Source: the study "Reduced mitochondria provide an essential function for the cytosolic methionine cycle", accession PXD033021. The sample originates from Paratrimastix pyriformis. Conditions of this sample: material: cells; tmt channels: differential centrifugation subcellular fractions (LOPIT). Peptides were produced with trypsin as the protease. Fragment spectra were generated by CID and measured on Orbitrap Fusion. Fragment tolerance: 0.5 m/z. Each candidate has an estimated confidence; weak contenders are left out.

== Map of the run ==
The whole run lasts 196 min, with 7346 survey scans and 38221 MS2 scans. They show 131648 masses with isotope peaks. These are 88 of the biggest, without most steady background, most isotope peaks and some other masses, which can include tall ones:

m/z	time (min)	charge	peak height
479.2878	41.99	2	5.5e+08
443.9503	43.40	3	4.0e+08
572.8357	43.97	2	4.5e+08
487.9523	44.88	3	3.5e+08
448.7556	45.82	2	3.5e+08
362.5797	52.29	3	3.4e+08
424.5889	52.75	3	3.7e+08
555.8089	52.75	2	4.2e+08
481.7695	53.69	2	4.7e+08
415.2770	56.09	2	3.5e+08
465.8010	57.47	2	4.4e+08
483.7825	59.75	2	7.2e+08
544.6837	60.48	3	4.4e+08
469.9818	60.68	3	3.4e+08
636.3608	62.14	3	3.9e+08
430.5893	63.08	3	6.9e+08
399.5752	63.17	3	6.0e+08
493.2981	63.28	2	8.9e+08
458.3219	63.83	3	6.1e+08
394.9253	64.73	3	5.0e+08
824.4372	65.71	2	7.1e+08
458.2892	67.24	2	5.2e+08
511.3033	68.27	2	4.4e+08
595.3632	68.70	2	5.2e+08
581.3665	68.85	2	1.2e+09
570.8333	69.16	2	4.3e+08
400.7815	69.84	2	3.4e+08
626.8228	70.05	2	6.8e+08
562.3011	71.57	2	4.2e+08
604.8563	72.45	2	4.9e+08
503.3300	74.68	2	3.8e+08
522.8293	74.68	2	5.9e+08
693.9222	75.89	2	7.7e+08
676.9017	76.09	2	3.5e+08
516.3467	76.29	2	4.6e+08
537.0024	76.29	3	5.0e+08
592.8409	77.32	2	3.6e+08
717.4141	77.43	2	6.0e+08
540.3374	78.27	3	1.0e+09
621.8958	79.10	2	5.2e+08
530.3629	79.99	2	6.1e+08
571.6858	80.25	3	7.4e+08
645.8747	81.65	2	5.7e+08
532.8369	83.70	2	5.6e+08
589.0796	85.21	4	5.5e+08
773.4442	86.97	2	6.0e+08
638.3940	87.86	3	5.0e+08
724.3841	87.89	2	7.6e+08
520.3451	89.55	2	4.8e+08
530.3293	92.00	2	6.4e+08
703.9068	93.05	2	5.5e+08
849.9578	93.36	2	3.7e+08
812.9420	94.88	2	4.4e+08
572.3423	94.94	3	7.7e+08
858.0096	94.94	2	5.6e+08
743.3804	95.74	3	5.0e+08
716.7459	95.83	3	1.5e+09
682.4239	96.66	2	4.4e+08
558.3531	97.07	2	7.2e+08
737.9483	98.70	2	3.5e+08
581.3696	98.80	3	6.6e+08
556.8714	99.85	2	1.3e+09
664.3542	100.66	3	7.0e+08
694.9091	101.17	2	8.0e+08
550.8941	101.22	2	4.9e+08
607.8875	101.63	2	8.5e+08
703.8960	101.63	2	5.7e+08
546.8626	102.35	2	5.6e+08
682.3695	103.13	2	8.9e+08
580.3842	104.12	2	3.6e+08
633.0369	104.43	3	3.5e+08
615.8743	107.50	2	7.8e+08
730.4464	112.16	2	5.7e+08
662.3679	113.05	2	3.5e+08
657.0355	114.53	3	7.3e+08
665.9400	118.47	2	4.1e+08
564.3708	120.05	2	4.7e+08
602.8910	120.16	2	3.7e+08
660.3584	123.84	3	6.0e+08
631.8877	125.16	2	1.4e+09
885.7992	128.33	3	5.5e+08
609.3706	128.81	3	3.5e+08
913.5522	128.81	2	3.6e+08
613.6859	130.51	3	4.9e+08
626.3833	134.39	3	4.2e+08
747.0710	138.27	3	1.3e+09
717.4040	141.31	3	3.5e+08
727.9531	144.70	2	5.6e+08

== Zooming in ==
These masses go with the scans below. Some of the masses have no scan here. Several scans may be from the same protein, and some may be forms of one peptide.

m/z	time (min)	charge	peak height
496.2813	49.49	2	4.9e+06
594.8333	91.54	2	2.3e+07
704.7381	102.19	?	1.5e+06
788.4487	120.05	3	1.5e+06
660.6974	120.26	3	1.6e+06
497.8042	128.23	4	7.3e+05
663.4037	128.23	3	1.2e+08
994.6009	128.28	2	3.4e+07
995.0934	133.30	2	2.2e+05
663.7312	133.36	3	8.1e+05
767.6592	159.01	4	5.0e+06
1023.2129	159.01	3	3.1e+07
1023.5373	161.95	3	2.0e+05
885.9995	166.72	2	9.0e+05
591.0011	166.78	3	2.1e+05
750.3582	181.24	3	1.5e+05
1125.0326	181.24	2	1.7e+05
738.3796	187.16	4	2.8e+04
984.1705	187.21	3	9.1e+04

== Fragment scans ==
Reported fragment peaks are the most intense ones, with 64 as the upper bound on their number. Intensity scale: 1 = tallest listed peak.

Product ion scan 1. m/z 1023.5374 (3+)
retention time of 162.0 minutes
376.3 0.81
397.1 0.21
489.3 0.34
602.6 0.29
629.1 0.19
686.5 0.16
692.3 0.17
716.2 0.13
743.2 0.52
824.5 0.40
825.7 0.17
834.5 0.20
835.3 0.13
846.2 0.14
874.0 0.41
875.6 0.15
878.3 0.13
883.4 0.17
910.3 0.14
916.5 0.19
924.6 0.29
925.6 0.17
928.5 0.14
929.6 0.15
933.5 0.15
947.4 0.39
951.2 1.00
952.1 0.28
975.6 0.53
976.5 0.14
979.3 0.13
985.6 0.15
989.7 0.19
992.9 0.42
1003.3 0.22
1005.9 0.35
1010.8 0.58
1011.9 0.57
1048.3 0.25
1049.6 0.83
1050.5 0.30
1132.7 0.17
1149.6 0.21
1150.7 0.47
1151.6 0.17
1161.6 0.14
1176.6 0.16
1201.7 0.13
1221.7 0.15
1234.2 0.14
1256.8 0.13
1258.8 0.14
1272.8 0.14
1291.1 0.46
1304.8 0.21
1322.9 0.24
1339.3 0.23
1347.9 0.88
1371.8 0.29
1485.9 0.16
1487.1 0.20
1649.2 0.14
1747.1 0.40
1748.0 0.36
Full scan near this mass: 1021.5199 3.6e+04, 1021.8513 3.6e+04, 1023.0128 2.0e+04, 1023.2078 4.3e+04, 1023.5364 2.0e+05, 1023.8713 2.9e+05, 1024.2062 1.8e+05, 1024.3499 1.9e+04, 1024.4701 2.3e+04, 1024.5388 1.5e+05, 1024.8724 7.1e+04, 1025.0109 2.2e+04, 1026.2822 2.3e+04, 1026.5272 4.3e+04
Proposed peptide: (tmt)-TLEEC(cam)LPLADIYVTATGN(deam)C(cam)DIIK(tmt)
Est. probability: 95%
Alternatives: none
From: Adenosylhomocysteinase (PAPYR_7721, A0ABQ8UEP3)
Interpreted peaks: 376.3 = y1; 489.3 = y2; 602.6 = y3; 629.1 = b9(2+); 686.5 = b10(2+); 743.2 = b11(2+); 824.5 = b12(2+); 834.5 = a5; 874.0 = b13(2+); 924.6 = b14(2+); 951.2 = b15-18(2+); 975.6 = b6; 976.5 = b6+i; 1010.8 = b16(2+); 1049.6 = y7; 1050.5 = y7+i; 1132.7 = y8-18; 1150.7 = y8; 1151.6 = y8+i; 1176.6 = b19(2+); 1221.7 = y9; 1234.2 = b20(2+); 1256.8 = b9; 1291.1 = b21(2+); 1322.9 = y10; 1371.8 = b10; 1747.1 = b13; 1748.0 = b13+i

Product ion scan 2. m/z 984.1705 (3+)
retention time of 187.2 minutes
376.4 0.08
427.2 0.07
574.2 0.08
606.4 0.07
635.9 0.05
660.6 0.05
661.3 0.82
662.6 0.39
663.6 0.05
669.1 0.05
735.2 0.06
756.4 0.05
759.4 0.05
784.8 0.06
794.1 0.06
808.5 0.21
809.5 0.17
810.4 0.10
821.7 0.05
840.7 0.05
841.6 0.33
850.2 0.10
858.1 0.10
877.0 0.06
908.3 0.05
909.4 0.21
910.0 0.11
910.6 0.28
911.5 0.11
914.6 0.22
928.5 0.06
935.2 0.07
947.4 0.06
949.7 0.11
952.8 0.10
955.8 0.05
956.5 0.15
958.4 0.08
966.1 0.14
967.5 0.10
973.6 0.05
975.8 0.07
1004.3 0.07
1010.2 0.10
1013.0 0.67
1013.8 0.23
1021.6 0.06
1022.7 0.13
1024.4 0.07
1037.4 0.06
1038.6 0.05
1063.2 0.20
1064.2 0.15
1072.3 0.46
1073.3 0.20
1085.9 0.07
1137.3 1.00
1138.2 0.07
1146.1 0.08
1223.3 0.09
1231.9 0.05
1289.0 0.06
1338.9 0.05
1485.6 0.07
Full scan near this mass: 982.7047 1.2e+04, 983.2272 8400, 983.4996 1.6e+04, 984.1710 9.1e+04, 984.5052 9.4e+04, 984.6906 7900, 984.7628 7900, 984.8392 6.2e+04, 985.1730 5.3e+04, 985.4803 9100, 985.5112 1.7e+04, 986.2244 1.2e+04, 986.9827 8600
Proposed peptide: (tmt)-GETLEDYWNFTLETITFPGMK(tmt)
Est. probability: 90%
Alternatives: none
From: Adenosylhomocysteinase (PAPYR_7721, A0ABQ8UEP3)
Interpreted peaks: 376.4 = y1; 661.3 = y4; 759.4 = b5; 808.5 = y5; 850.2 = b12(2+); 909.4 = y6; 914.6 = b13(2+); 1021.6 = b15(2+); 1022.7 = y7; 1037.4 = b7; 1038.6 = b7+i; 1063.2 = b16-18(2+); 1072.3 = b16(2+)

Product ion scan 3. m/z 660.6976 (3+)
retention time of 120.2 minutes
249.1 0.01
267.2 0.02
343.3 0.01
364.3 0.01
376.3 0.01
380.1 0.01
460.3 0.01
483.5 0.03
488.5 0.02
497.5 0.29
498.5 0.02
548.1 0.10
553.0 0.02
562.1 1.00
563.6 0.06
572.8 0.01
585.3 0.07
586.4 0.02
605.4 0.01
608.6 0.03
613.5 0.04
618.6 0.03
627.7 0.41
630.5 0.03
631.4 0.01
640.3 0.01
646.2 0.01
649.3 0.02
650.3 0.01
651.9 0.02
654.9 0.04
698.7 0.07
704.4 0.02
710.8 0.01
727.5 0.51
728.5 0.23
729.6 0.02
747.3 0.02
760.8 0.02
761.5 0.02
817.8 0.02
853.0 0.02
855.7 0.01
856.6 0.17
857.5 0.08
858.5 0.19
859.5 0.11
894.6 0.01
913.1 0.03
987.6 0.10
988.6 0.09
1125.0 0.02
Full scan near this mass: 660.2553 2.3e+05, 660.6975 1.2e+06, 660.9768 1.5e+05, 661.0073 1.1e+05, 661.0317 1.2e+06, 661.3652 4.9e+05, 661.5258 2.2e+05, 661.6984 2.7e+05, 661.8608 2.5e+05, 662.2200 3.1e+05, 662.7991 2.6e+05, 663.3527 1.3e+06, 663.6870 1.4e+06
Proposed peptide: (tmt)-LIEAAEHEMPGLLATR
Est. probability: 99%
Alternatives: none
From: Adenosylhomocysteinase (PAPYR_7721, A0ABQ8UEP3)
Interpreted peaks: 497.5 = b7(2+); 553.0 = b8-18(2+); 562.1 = b8(2+); 585.3 = b3; 586.4 = b3+i; 627.7 = y11(2+) or b9(2+); 630.5 = y6; 631.4 = y6+i; 698.7 = y13(2+); 727.5 = y7 or b5; 856.6 = b6; 857.5 = b6+i; 858.5 = y8; 859.5 = y8+i; 987.6 = y9

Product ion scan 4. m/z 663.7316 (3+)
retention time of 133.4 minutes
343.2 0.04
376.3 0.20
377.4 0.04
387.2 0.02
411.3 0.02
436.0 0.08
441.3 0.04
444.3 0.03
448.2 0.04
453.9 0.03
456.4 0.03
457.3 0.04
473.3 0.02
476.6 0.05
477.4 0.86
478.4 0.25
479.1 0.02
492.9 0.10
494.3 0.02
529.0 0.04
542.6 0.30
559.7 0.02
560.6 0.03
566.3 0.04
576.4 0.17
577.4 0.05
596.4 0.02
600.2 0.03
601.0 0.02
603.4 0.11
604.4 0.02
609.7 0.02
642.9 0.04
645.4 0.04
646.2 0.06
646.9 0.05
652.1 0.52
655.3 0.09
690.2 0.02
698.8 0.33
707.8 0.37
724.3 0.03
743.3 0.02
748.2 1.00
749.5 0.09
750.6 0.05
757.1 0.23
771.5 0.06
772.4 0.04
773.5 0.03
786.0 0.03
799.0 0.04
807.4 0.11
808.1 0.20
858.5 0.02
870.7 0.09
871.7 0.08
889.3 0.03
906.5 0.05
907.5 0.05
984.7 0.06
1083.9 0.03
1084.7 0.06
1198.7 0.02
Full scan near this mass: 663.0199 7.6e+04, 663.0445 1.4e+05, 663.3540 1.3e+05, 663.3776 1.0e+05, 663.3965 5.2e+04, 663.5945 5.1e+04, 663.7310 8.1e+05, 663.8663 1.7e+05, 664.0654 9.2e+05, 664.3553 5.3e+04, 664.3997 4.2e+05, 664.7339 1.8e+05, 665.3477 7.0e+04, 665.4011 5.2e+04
Proposed peptide: (tmt)-LLFPAVNVN(deam)QSVTK(tmt)
Est. probability: 95%
Alternatives: none
From: Adenosylhomocysteinase (PAPYR_7721, A0ABQ8UEP3)
Interpreted peaks: 343.2 = b1; 376.3 = y1; 377.4 = y1+i; 456.4 = b2; 477.4 = y2; 478.4 = y2+i; 492.9 = b7(2+); 542.6 = b8(2+); 576.4 = y3; 577.4 = y3+i; 603.4 = b3; 604.4 = b3+i; 698.8 = b11-18(2+); 707.8 = b11(2+); 748.2 = b12-18(2+); 757.1 = b12(2+); 771.5 = b5; 807.4 = b13(2+); 870.7 = b6; 906.5 = y6; 984.7 = b7; 1198.7 = b9

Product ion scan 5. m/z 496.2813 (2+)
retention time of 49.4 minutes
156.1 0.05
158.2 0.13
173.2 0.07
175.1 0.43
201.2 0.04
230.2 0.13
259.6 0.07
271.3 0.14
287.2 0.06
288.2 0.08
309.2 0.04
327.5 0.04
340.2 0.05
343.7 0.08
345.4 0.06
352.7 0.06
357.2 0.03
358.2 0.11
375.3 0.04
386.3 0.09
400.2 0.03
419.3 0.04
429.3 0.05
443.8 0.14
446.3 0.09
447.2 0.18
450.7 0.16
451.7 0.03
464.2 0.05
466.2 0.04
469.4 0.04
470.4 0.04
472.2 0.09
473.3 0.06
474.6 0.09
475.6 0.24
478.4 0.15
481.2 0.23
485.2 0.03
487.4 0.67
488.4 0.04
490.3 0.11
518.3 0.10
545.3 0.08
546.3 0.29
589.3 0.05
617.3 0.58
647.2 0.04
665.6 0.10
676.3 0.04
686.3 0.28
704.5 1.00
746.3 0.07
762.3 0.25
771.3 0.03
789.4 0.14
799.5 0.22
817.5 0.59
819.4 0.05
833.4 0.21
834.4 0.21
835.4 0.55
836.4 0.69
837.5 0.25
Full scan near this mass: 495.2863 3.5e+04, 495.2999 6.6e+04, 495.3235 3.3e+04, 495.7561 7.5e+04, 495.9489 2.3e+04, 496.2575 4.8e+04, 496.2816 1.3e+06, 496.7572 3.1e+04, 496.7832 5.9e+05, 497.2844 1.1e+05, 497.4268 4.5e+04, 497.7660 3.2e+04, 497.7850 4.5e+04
Proposed peptide: (tmt)-GC(cam)VASLR
Est. probability: 99%
Alternatives: none
From: Adenosylhomocysteinase (PAPYR_7721, A0ABQ8UEP3)
Interpreted peaks: 158.2 = y1-17; 175.1 = y1; 271.3 = y2-17; 287.2 = b1; 288.2 = y2; 357.2 = y3-18; 358.2 = y3-17; 375.3 = y3; 419.3 = a2; 446.3 = y4; 447.2 = b2; 487.4 = prec-18(2+); 518.3 = a3; 545.3 = y5; 546.3 = b3; 617.3 = b4; 676.3 = a5; 686.3 = b5-18; 704.5 = b5; 799.5 = b6-18; 817.5 = b6

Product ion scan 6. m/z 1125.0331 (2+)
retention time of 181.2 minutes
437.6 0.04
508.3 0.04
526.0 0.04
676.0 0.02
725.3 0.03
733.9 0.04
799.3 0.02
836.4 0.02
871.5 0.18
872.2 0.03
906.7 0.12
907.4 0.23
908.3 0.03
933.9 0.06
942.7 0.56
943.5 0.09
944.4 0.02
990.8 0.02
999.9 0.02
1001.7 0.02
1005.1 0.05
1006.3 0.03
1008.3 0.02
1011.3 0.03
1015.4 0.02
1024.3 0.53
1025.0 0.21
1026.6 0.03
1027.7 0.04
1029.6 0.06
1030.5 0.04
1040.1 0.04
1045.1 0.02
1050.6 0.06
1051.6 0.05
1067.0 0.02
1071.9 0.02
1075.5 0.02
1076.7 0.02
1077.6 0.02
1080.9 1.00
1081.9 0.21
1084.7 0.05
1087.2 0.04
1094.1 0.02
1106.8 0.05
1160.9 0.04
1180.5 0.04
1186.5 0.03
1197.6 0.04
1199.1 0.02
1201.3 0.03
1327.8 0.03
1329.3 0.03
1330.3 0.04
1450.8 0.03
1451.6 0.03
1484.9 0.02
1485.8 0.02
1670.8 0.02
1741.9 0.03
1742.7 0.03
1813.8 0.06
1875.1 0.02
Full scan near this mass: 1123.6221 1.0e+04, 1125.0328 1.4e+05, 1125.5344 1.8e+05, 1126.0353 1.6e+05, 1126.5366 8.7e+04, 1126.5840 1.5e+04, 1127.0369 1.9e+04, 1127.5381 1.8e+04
Proposed peptide: (tmt)-WC(cam)SC(cam)NIFSTVDAAAAYIA
Est. probability: 90%
Alternatives: none
From: Adenosylhomocysteinase (PAPYR_7721, A0ABQ8UEP3)
Interpreted peaks: 508.3 = y5; 1050.6 = b6; 1051.6 = b6+i; 1180.5 = b7-17; 1197.6 = b7; 1484.9 = b10; 1485.8 = b10+i; 1670.8 = b12; 1741.9 = b13; 1742.7 = b13+i

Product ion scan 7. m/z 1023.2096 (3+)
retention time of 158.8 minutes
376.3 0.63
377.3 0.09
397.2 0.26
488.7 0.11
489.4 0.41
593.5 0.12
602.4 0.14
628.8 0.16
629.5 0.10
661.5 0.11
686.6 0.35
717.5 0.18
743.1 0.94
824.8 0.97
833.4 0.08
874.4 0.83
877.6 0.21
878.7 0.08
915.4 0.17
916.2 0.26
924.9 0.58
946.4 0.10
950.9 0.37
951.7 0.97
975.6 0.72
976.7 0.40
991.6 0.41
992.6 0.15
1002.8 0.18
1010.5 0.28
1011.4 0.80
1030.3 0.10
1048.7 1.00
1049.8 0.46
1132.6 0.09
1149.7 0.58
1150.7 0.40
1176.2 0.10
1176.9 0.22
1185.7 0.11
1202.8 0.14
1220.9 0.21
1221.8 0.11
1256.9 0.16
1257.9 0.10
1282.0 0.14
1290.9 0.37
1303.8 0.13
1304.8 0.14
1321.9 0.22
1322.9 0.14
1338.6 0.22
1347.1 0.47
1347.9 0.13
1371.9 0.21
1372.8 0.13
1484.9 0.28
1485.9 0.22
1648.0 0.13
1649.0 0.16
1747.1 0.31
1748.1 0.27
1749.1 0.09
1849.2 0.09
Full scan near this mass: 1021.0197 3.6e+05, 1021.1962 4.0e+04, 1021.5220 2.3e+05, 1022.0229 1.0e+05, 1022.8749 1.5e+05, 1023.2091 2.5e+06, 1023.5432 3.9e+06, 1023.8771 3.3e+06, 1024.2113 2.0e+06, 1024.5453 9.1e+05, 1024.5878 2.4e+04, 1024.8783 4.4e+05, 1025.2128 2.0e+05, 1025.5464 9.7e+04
Compared with scan 1, the neutral mass is about 0.98 Da lighter. Shared peaks include scan 1's b13, b13(2+), b14(2+), b16(2+), b19(2+), y1, y2 and y3.
Proposed peptide: (tmt)-TLEEC(cam)LPLADIYVTATGNC(cam)DIIK(tmt)
Est. probability: 99%
Alternatives: none
From: Adenosylhomocysteinase (PAPYR_7721, A0ABQ8UEP3)
Interpreted peaks: 376.3 = y1; 377.3 = y1+i; 489.4 = y2; 593.5 = b8(2+); 602.4 = y3; 661.5 = y10(2+); 686.6 = b10(2+); 717.5 = y4; 743.1 = b11(2+); 824.8 = b12(2+); 874.4 = b13(2+); 877.6 = y5; 878.7 = y5+i; 924.9 = b14(2+); 975.6 = b6; 976.7 = b6+i; 991.6 = y6; 992.6 = y6+i; 1010.5 = b16(2+); 1030.3 = b17-18(2+); 1048.7 = y7; 1049.8 = y7+i; 1132.6 = y8-17; 1149.7 = y8; 1150.7 = y8+i; 1176.2 = b19(2+); 1185.7 = b8; 1202.8 = y9-18; 1256.9 = b9; 1257.9 = b9+i; 1303.8 = y10-18 or y21-18(2+); 1321.9 = y10; 1322.9 = y10+i; 1347.1 = b22(2+); 1371.9 = b10; 1372.8 = b10+i; 1484.9 = b11; 1485.9 = b11+i; 1648.0 = b12; 1649.0 = b12+i; 1747.1 = b13; 1748.1 = b13+i

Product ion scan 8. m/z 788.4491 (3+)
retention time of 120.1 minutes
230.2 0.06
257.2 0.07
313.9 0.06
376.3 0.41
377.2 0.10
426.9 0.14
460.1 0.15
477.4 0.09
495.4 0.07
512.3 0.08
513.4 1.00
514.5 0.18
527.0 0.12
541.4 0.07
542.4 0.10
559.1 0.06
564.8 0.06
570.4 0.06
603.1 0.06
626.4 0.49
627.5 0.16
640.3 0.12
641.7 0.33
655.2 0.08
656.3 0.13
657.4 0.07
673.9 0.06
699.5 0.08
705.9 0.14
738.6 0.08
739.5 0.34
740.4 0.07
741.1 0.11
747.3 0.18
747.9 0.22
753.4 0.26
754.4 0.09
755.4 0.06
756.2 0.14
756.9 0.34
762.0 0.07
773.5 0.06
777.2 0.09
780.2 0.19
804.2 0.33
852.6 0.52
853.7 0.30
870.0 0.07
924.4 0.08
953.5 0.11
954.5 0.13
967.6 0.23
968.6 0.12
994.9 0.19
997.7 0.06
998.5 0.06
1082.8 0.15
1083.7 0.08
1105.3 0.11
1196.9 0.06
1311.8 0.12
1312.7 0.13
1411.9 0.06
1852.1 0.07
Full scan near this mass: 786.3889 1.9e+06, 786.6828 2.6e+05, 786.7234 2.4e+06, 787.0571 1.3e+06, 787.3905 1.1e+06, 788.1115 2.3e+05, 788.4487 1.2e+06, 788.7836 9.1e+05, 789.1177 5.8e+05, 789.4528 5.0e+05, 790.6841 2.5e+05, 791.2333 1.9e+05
Proposed peptide: (tmt)-GPQQIVDDGGDVTLLLHK(tmt)
Est. probability: 99%
Alternatives: none
From: Adenosylhomocysteinase (PAPYR_7721, A0ABQ8UEP3)
Interpreted peaks: 257.2 = y2(2+); 313.9 = y3(2+); 376.3 = y1; 377.2 = y1+i; 426.9 = y5(2+) or b6(2+); 477.4 = y6(2+); 512.3 = b3; 513.4 = y2; 514.5 = y2+i; 527.0 = y7(2+); 570.4 = b9(2+); 626.4 = y3; 627.5 = y3+i; 640.3 = b4; 641.7 = y10(2+); 656.3 = b11(2+); 705.9 = b12(2+); 739.5 = y4; 740.4 = y4+i; 753.4 = b5; 754.4 = b5+i; 756.2 = y12(2+) or b13(2+); 804.2 = b14-18(2+); 852.6 = y5 or b6; 953.5 = y6; 967.6 = b7; 968.6 = b7+i; 994.9 = b17(2+); 1082.8 = b8; 1083.7 = b8+i; 1311.8 = b11; 1852.1 = y15

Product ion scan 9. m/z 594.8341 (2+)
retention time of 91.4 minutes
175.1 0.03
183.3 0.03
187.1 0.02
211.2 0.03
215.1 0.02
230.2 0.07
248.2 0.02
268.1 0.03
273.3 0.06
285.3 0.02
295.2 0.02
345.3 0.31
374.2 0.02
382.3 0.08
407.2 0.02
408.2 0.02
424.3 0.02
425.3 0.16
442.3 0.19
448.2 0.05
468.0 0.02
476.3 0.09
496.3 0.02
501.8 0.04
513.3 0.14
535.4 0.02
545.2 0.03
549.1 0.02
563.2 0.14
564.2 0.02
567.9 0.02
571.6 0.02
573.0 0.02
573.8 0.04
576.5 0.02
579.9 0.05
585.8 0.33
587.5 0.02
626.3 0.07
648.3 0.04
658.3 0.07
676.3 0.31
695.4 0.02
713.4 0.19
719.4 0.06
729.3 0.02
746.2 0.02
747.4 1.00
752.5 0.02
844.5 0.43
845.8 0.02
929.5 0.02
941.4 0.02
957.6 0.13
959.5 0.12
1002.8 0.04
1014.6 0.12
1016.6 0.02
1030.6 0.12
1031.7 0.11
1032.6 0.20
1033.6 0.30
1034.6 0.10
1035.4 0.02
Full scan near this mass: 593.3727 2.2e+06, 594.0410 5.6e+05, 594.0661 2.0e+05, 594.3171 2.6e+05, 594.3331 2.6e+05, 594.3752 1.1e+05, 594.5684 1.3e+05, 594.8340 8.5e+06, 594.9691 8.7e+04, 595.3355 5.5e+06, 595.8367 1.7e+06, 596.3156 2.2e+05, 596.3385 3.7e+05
Proposed peptide: (tmt)-DMSLAPLGR
Est. probability: 99%
Alternatives: none
From: Adenosylhomocysteinase (PAPYR_7721, A0ABQ8UEP3)
Interpreted peaks: 175.1 = y1; 215.1 = y2-17; 345.3 = y3; 425.3 = y4-17; 442.3 = y4; 448.2 = a2; 476.3 = b2; 513.3 = y5; 545.2 = b3-18; 563.2 = b3; 564.2 = b3+i; 585.8 = prec-18(2+); 626.3 = y6; 648.3 = a4; 658.3 = b4-18; 676.3 = b4; 713.4 = y7; 719.4 = a5; 747.4 = b5; 844.5 = y8; 957.6 = b7; 1014.6 = b8

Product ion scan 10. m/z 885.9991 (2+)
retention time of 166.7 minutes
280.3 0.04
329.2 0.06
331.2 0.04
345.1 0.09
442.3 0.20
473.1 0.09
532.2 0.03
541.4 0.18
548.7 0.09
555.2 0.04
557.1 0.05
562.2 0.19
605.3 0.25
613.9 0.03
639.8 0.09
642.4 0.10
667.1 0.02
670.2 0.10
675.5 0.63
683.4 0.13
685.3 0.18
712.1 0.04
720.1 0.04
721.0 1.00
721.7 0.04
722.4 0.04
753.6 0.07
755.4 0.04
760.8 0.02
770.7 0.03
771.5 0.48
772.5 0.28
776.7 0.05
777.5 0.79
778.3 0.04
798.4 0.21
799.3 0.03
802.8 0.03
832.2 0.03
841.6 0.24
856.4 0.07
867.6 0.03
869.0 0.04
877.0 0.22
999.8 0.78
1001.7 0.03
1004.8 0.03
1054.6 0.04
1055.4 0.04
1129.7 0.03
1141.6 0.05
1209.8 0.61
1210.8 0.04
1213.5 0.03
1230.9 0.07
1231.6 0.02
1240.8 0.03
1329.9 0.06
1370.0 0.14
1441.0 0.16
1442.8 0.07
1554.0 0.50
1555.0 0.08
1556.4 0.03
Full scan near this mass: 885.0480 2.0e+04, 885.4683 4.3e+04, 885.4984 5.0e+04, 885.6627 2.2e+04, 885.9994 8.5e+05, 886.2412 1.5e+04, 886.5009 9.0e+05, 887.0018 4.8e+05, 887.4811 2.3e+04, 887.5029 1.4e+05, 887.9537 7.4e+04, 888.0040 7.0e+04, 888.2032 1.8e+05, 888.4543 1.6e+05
Proposed peptide: (tmt)-VIVTEIDPIC(cam)ALQA
Est. probability: 99%
Alternatives: none
From: Adenosylhomocysteinase (PAPYR_7721, A0ABQ8UEP3)
Interpreted peaks: 329.2 = b1; 331.2 = y3; 442.3 = b2; 541.4 = b3; 562.2 = y5; 642.4 = b4; 675.5 = y6; 753.6 = b5-18; 755.4 = y7-17; 771.5 = b5; 877.0 = prec-18(2+); 999.8 = b7; 1129.7 = y10; 1209.8 = b9; 1210.8 = b9+i; 1230.9 = y11; 1329.9 = y12; 1370.0 = b10; 1441.0 = b11; 1442.8 = y13; 1554.0 = b12; 1555.0 = b12+i

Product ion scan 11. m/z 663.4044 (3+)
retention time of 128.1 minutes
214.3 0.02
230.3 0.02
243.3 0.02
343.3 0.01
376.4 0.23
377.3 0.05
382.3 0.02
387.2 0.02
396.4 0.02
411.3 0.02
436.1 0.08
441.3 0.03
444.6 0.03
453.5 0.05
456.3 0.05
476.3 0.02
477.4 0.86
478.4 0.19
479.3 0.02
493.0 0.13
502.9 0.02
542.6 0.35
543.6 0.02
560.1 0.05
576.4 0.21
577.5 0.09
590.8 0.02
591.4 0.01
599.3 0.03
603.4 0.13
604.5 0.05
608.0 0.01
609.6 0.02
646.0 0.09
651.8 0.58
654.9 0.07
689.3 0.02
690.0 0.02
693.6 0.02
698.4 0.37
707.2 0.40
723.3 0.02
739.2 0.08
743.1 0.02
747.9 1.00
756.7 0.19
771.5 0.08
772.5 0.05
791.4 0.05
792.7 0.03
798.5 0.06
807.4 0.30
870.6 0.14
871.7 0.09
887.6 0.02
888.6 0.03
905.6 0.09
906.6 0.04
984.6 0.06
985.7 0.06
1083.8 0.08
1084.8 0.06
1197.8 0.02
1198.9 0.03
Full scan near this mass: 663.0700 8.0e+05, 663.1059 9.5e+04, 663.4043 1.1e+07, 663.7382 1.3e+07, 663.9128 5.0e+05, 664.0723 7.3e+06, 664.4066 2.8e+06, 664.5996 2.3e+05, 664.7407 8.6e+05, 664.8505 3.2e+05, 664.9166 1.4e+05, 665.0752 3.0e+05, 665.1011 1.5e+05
Against scan 4, this peptide measures about 0.98 Da lighter. Shared peaks include scan 4's b7, b7(2+), b8(2+), b12(2+), b13(2+), y1, y2 and y3.
Proposed peptide: (tmt)-LLFPAVNVNQSVTK(tmt)
Est. probability: 99%
Alternatives: none
From: Adenosylhomocysteinase (PAPYR_7721, A0ABQ8UEP3)
Interpreted peaks: 343.3 = b1; 376.4 = y1; 377.3 = y1+i; 396.4 = y5(2+); 436.1 = b6(2+); 453.5 = y6(2+); 456.3 = b2; 477.4 = y2; 478.4 = y2+i; 493.0 = b7(2+); 502.9 = y7(2+); 542.6 = b8(2+); 560.1 = y8(2+); 576.4 = y3; 577.5 = y3+i; 599.3 = b9(2+); 603.4 = b3; 604.5 = b3+i; 609.6 = y9(2+); 698.4 = b11-18(2+); 707.2 = b11(2+); 756.7 = b12(2+); 771.5 = b5; 772.5 = b5+i; 791.4 = y5; 807.4 = b13(2+); 870.6 = b6; 871.7 = b6+i; 888.6 = y6-17; 905.6 = y6; 906.6 = y6+i; 984.6 = b7; 1083.8 = b8; 1084.8 = b8+i; 1197.8 = b9

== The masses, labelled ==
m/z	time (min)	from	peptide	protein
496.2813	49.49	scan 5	(tmt)-GC(cam)VASLR	Adenosylhomocysteinase (A0ABQ8UEP3)
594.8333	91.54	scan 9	(tmt)-DMSLAPLGR	Adenosylhomocysteinase (A0ABQ8UEP3)
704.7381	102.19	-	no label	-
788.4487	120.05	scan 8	(tmt)-GPQQIVDDGGDVTLLLHK(tmt)	Adenosylhomocysteinase (A0ABQ8UEP3)
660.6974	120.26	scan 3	(tmt)-LIEAAEHEMPGLLATR	Adenosylhomocysteinase (A0ABQ8UEP3)
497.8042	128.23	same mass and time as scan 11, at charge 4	(tmt)-LLFPAVNVNQSVTK(tmt)	Adenosylhomocysteinase (A0ABQ8UEP3)
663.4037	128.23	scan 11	(tmt)-LLFPAVNVNQSVTK(tmt)	Adenosylhomocysteinase (A0ABQ8UEP3)
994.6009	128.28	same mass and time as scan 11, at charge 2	(tmt)-LLFPAVNVNQSVTK(tmt)	Adenosylhomocysteinase (A0ABQ8UEP3)
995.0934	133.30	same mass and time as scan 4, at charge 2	(tmt)-LLFPAVNVN(deam)QSVTK(tmt)	Adenosylhomocysteinase (A0ABQ8UEP3)
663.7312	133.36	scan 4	(tmt)-LLFPAVNVN(deam)QSVTK(tmt)	Adenosylhomocysteinase (A0ABQ8UEP3)
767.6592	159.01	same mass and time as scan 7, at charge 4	(tmt)-TLEEC(cam)LPLADIYVTATGNC(cam)DIIK(tmt)	Adenosylhomocysteinase (A0ABQ8UEP3)
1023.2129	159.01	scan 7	(tmt)-TLEEC(cam)LPLADIYVTATGNC(cam)DIIK(tmt)	Adenosylhomocysteinase (A0ABQ8UEP3)
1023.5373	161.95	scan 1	(tmt)-TLEEC(cam)LPLADIYVTATGN(deam)C(cam)DIIK(tmt)	Adenosylhomocysteinase (A0ABQ8UEP3)
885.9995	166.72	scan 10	(tmt)-VIVTEIDPIC(cam)ALQA	Adenosylhomocysteinase (A0ABQ8UEP3)
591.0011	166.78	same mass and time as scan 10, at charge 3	(tmt)-VIVTEIDPIC(cam)ALQA	Adenosylhomocysteinase (A0ABQ8UEP3)
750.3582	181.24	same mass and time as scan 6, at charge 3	(tmt)-WC(cam)SC(cam)NIFSTVDAAAAYIA	Adenosylhomocysteinase (A0ABQ8UEP3)
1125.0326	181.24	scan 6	(tmt)-WC(cam)SC(cam)NIFSTVDAAAAYIA	Adenosylhomocysteinase (A0ABQ8UEP3)
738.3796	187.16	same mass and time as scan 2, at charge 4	(tmt)-GETLEDYWNFTLETITFPGMK(tmt)	Adenosylhomocysteinase (A0ABQ8UEP3)
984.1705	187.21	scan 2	(tmt)-GETLEDYWNFTLETITFPGMK(tmt)	Adenosylhomocysteinase (A0ABQ8UEP3)

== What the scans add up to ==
- Scans 1, 2, 3, 4, 5, 6, 7, 8, 9, 10 and 11: 9 peptides of Adenosylhomocysteinase (PAPYR_7721, A0ABQ8UEP3). These scans cover residues 9-17, 19-34, 74-91, 102-140, 207-220, 261-267, 273-286 and 295-317 of its 466 residues.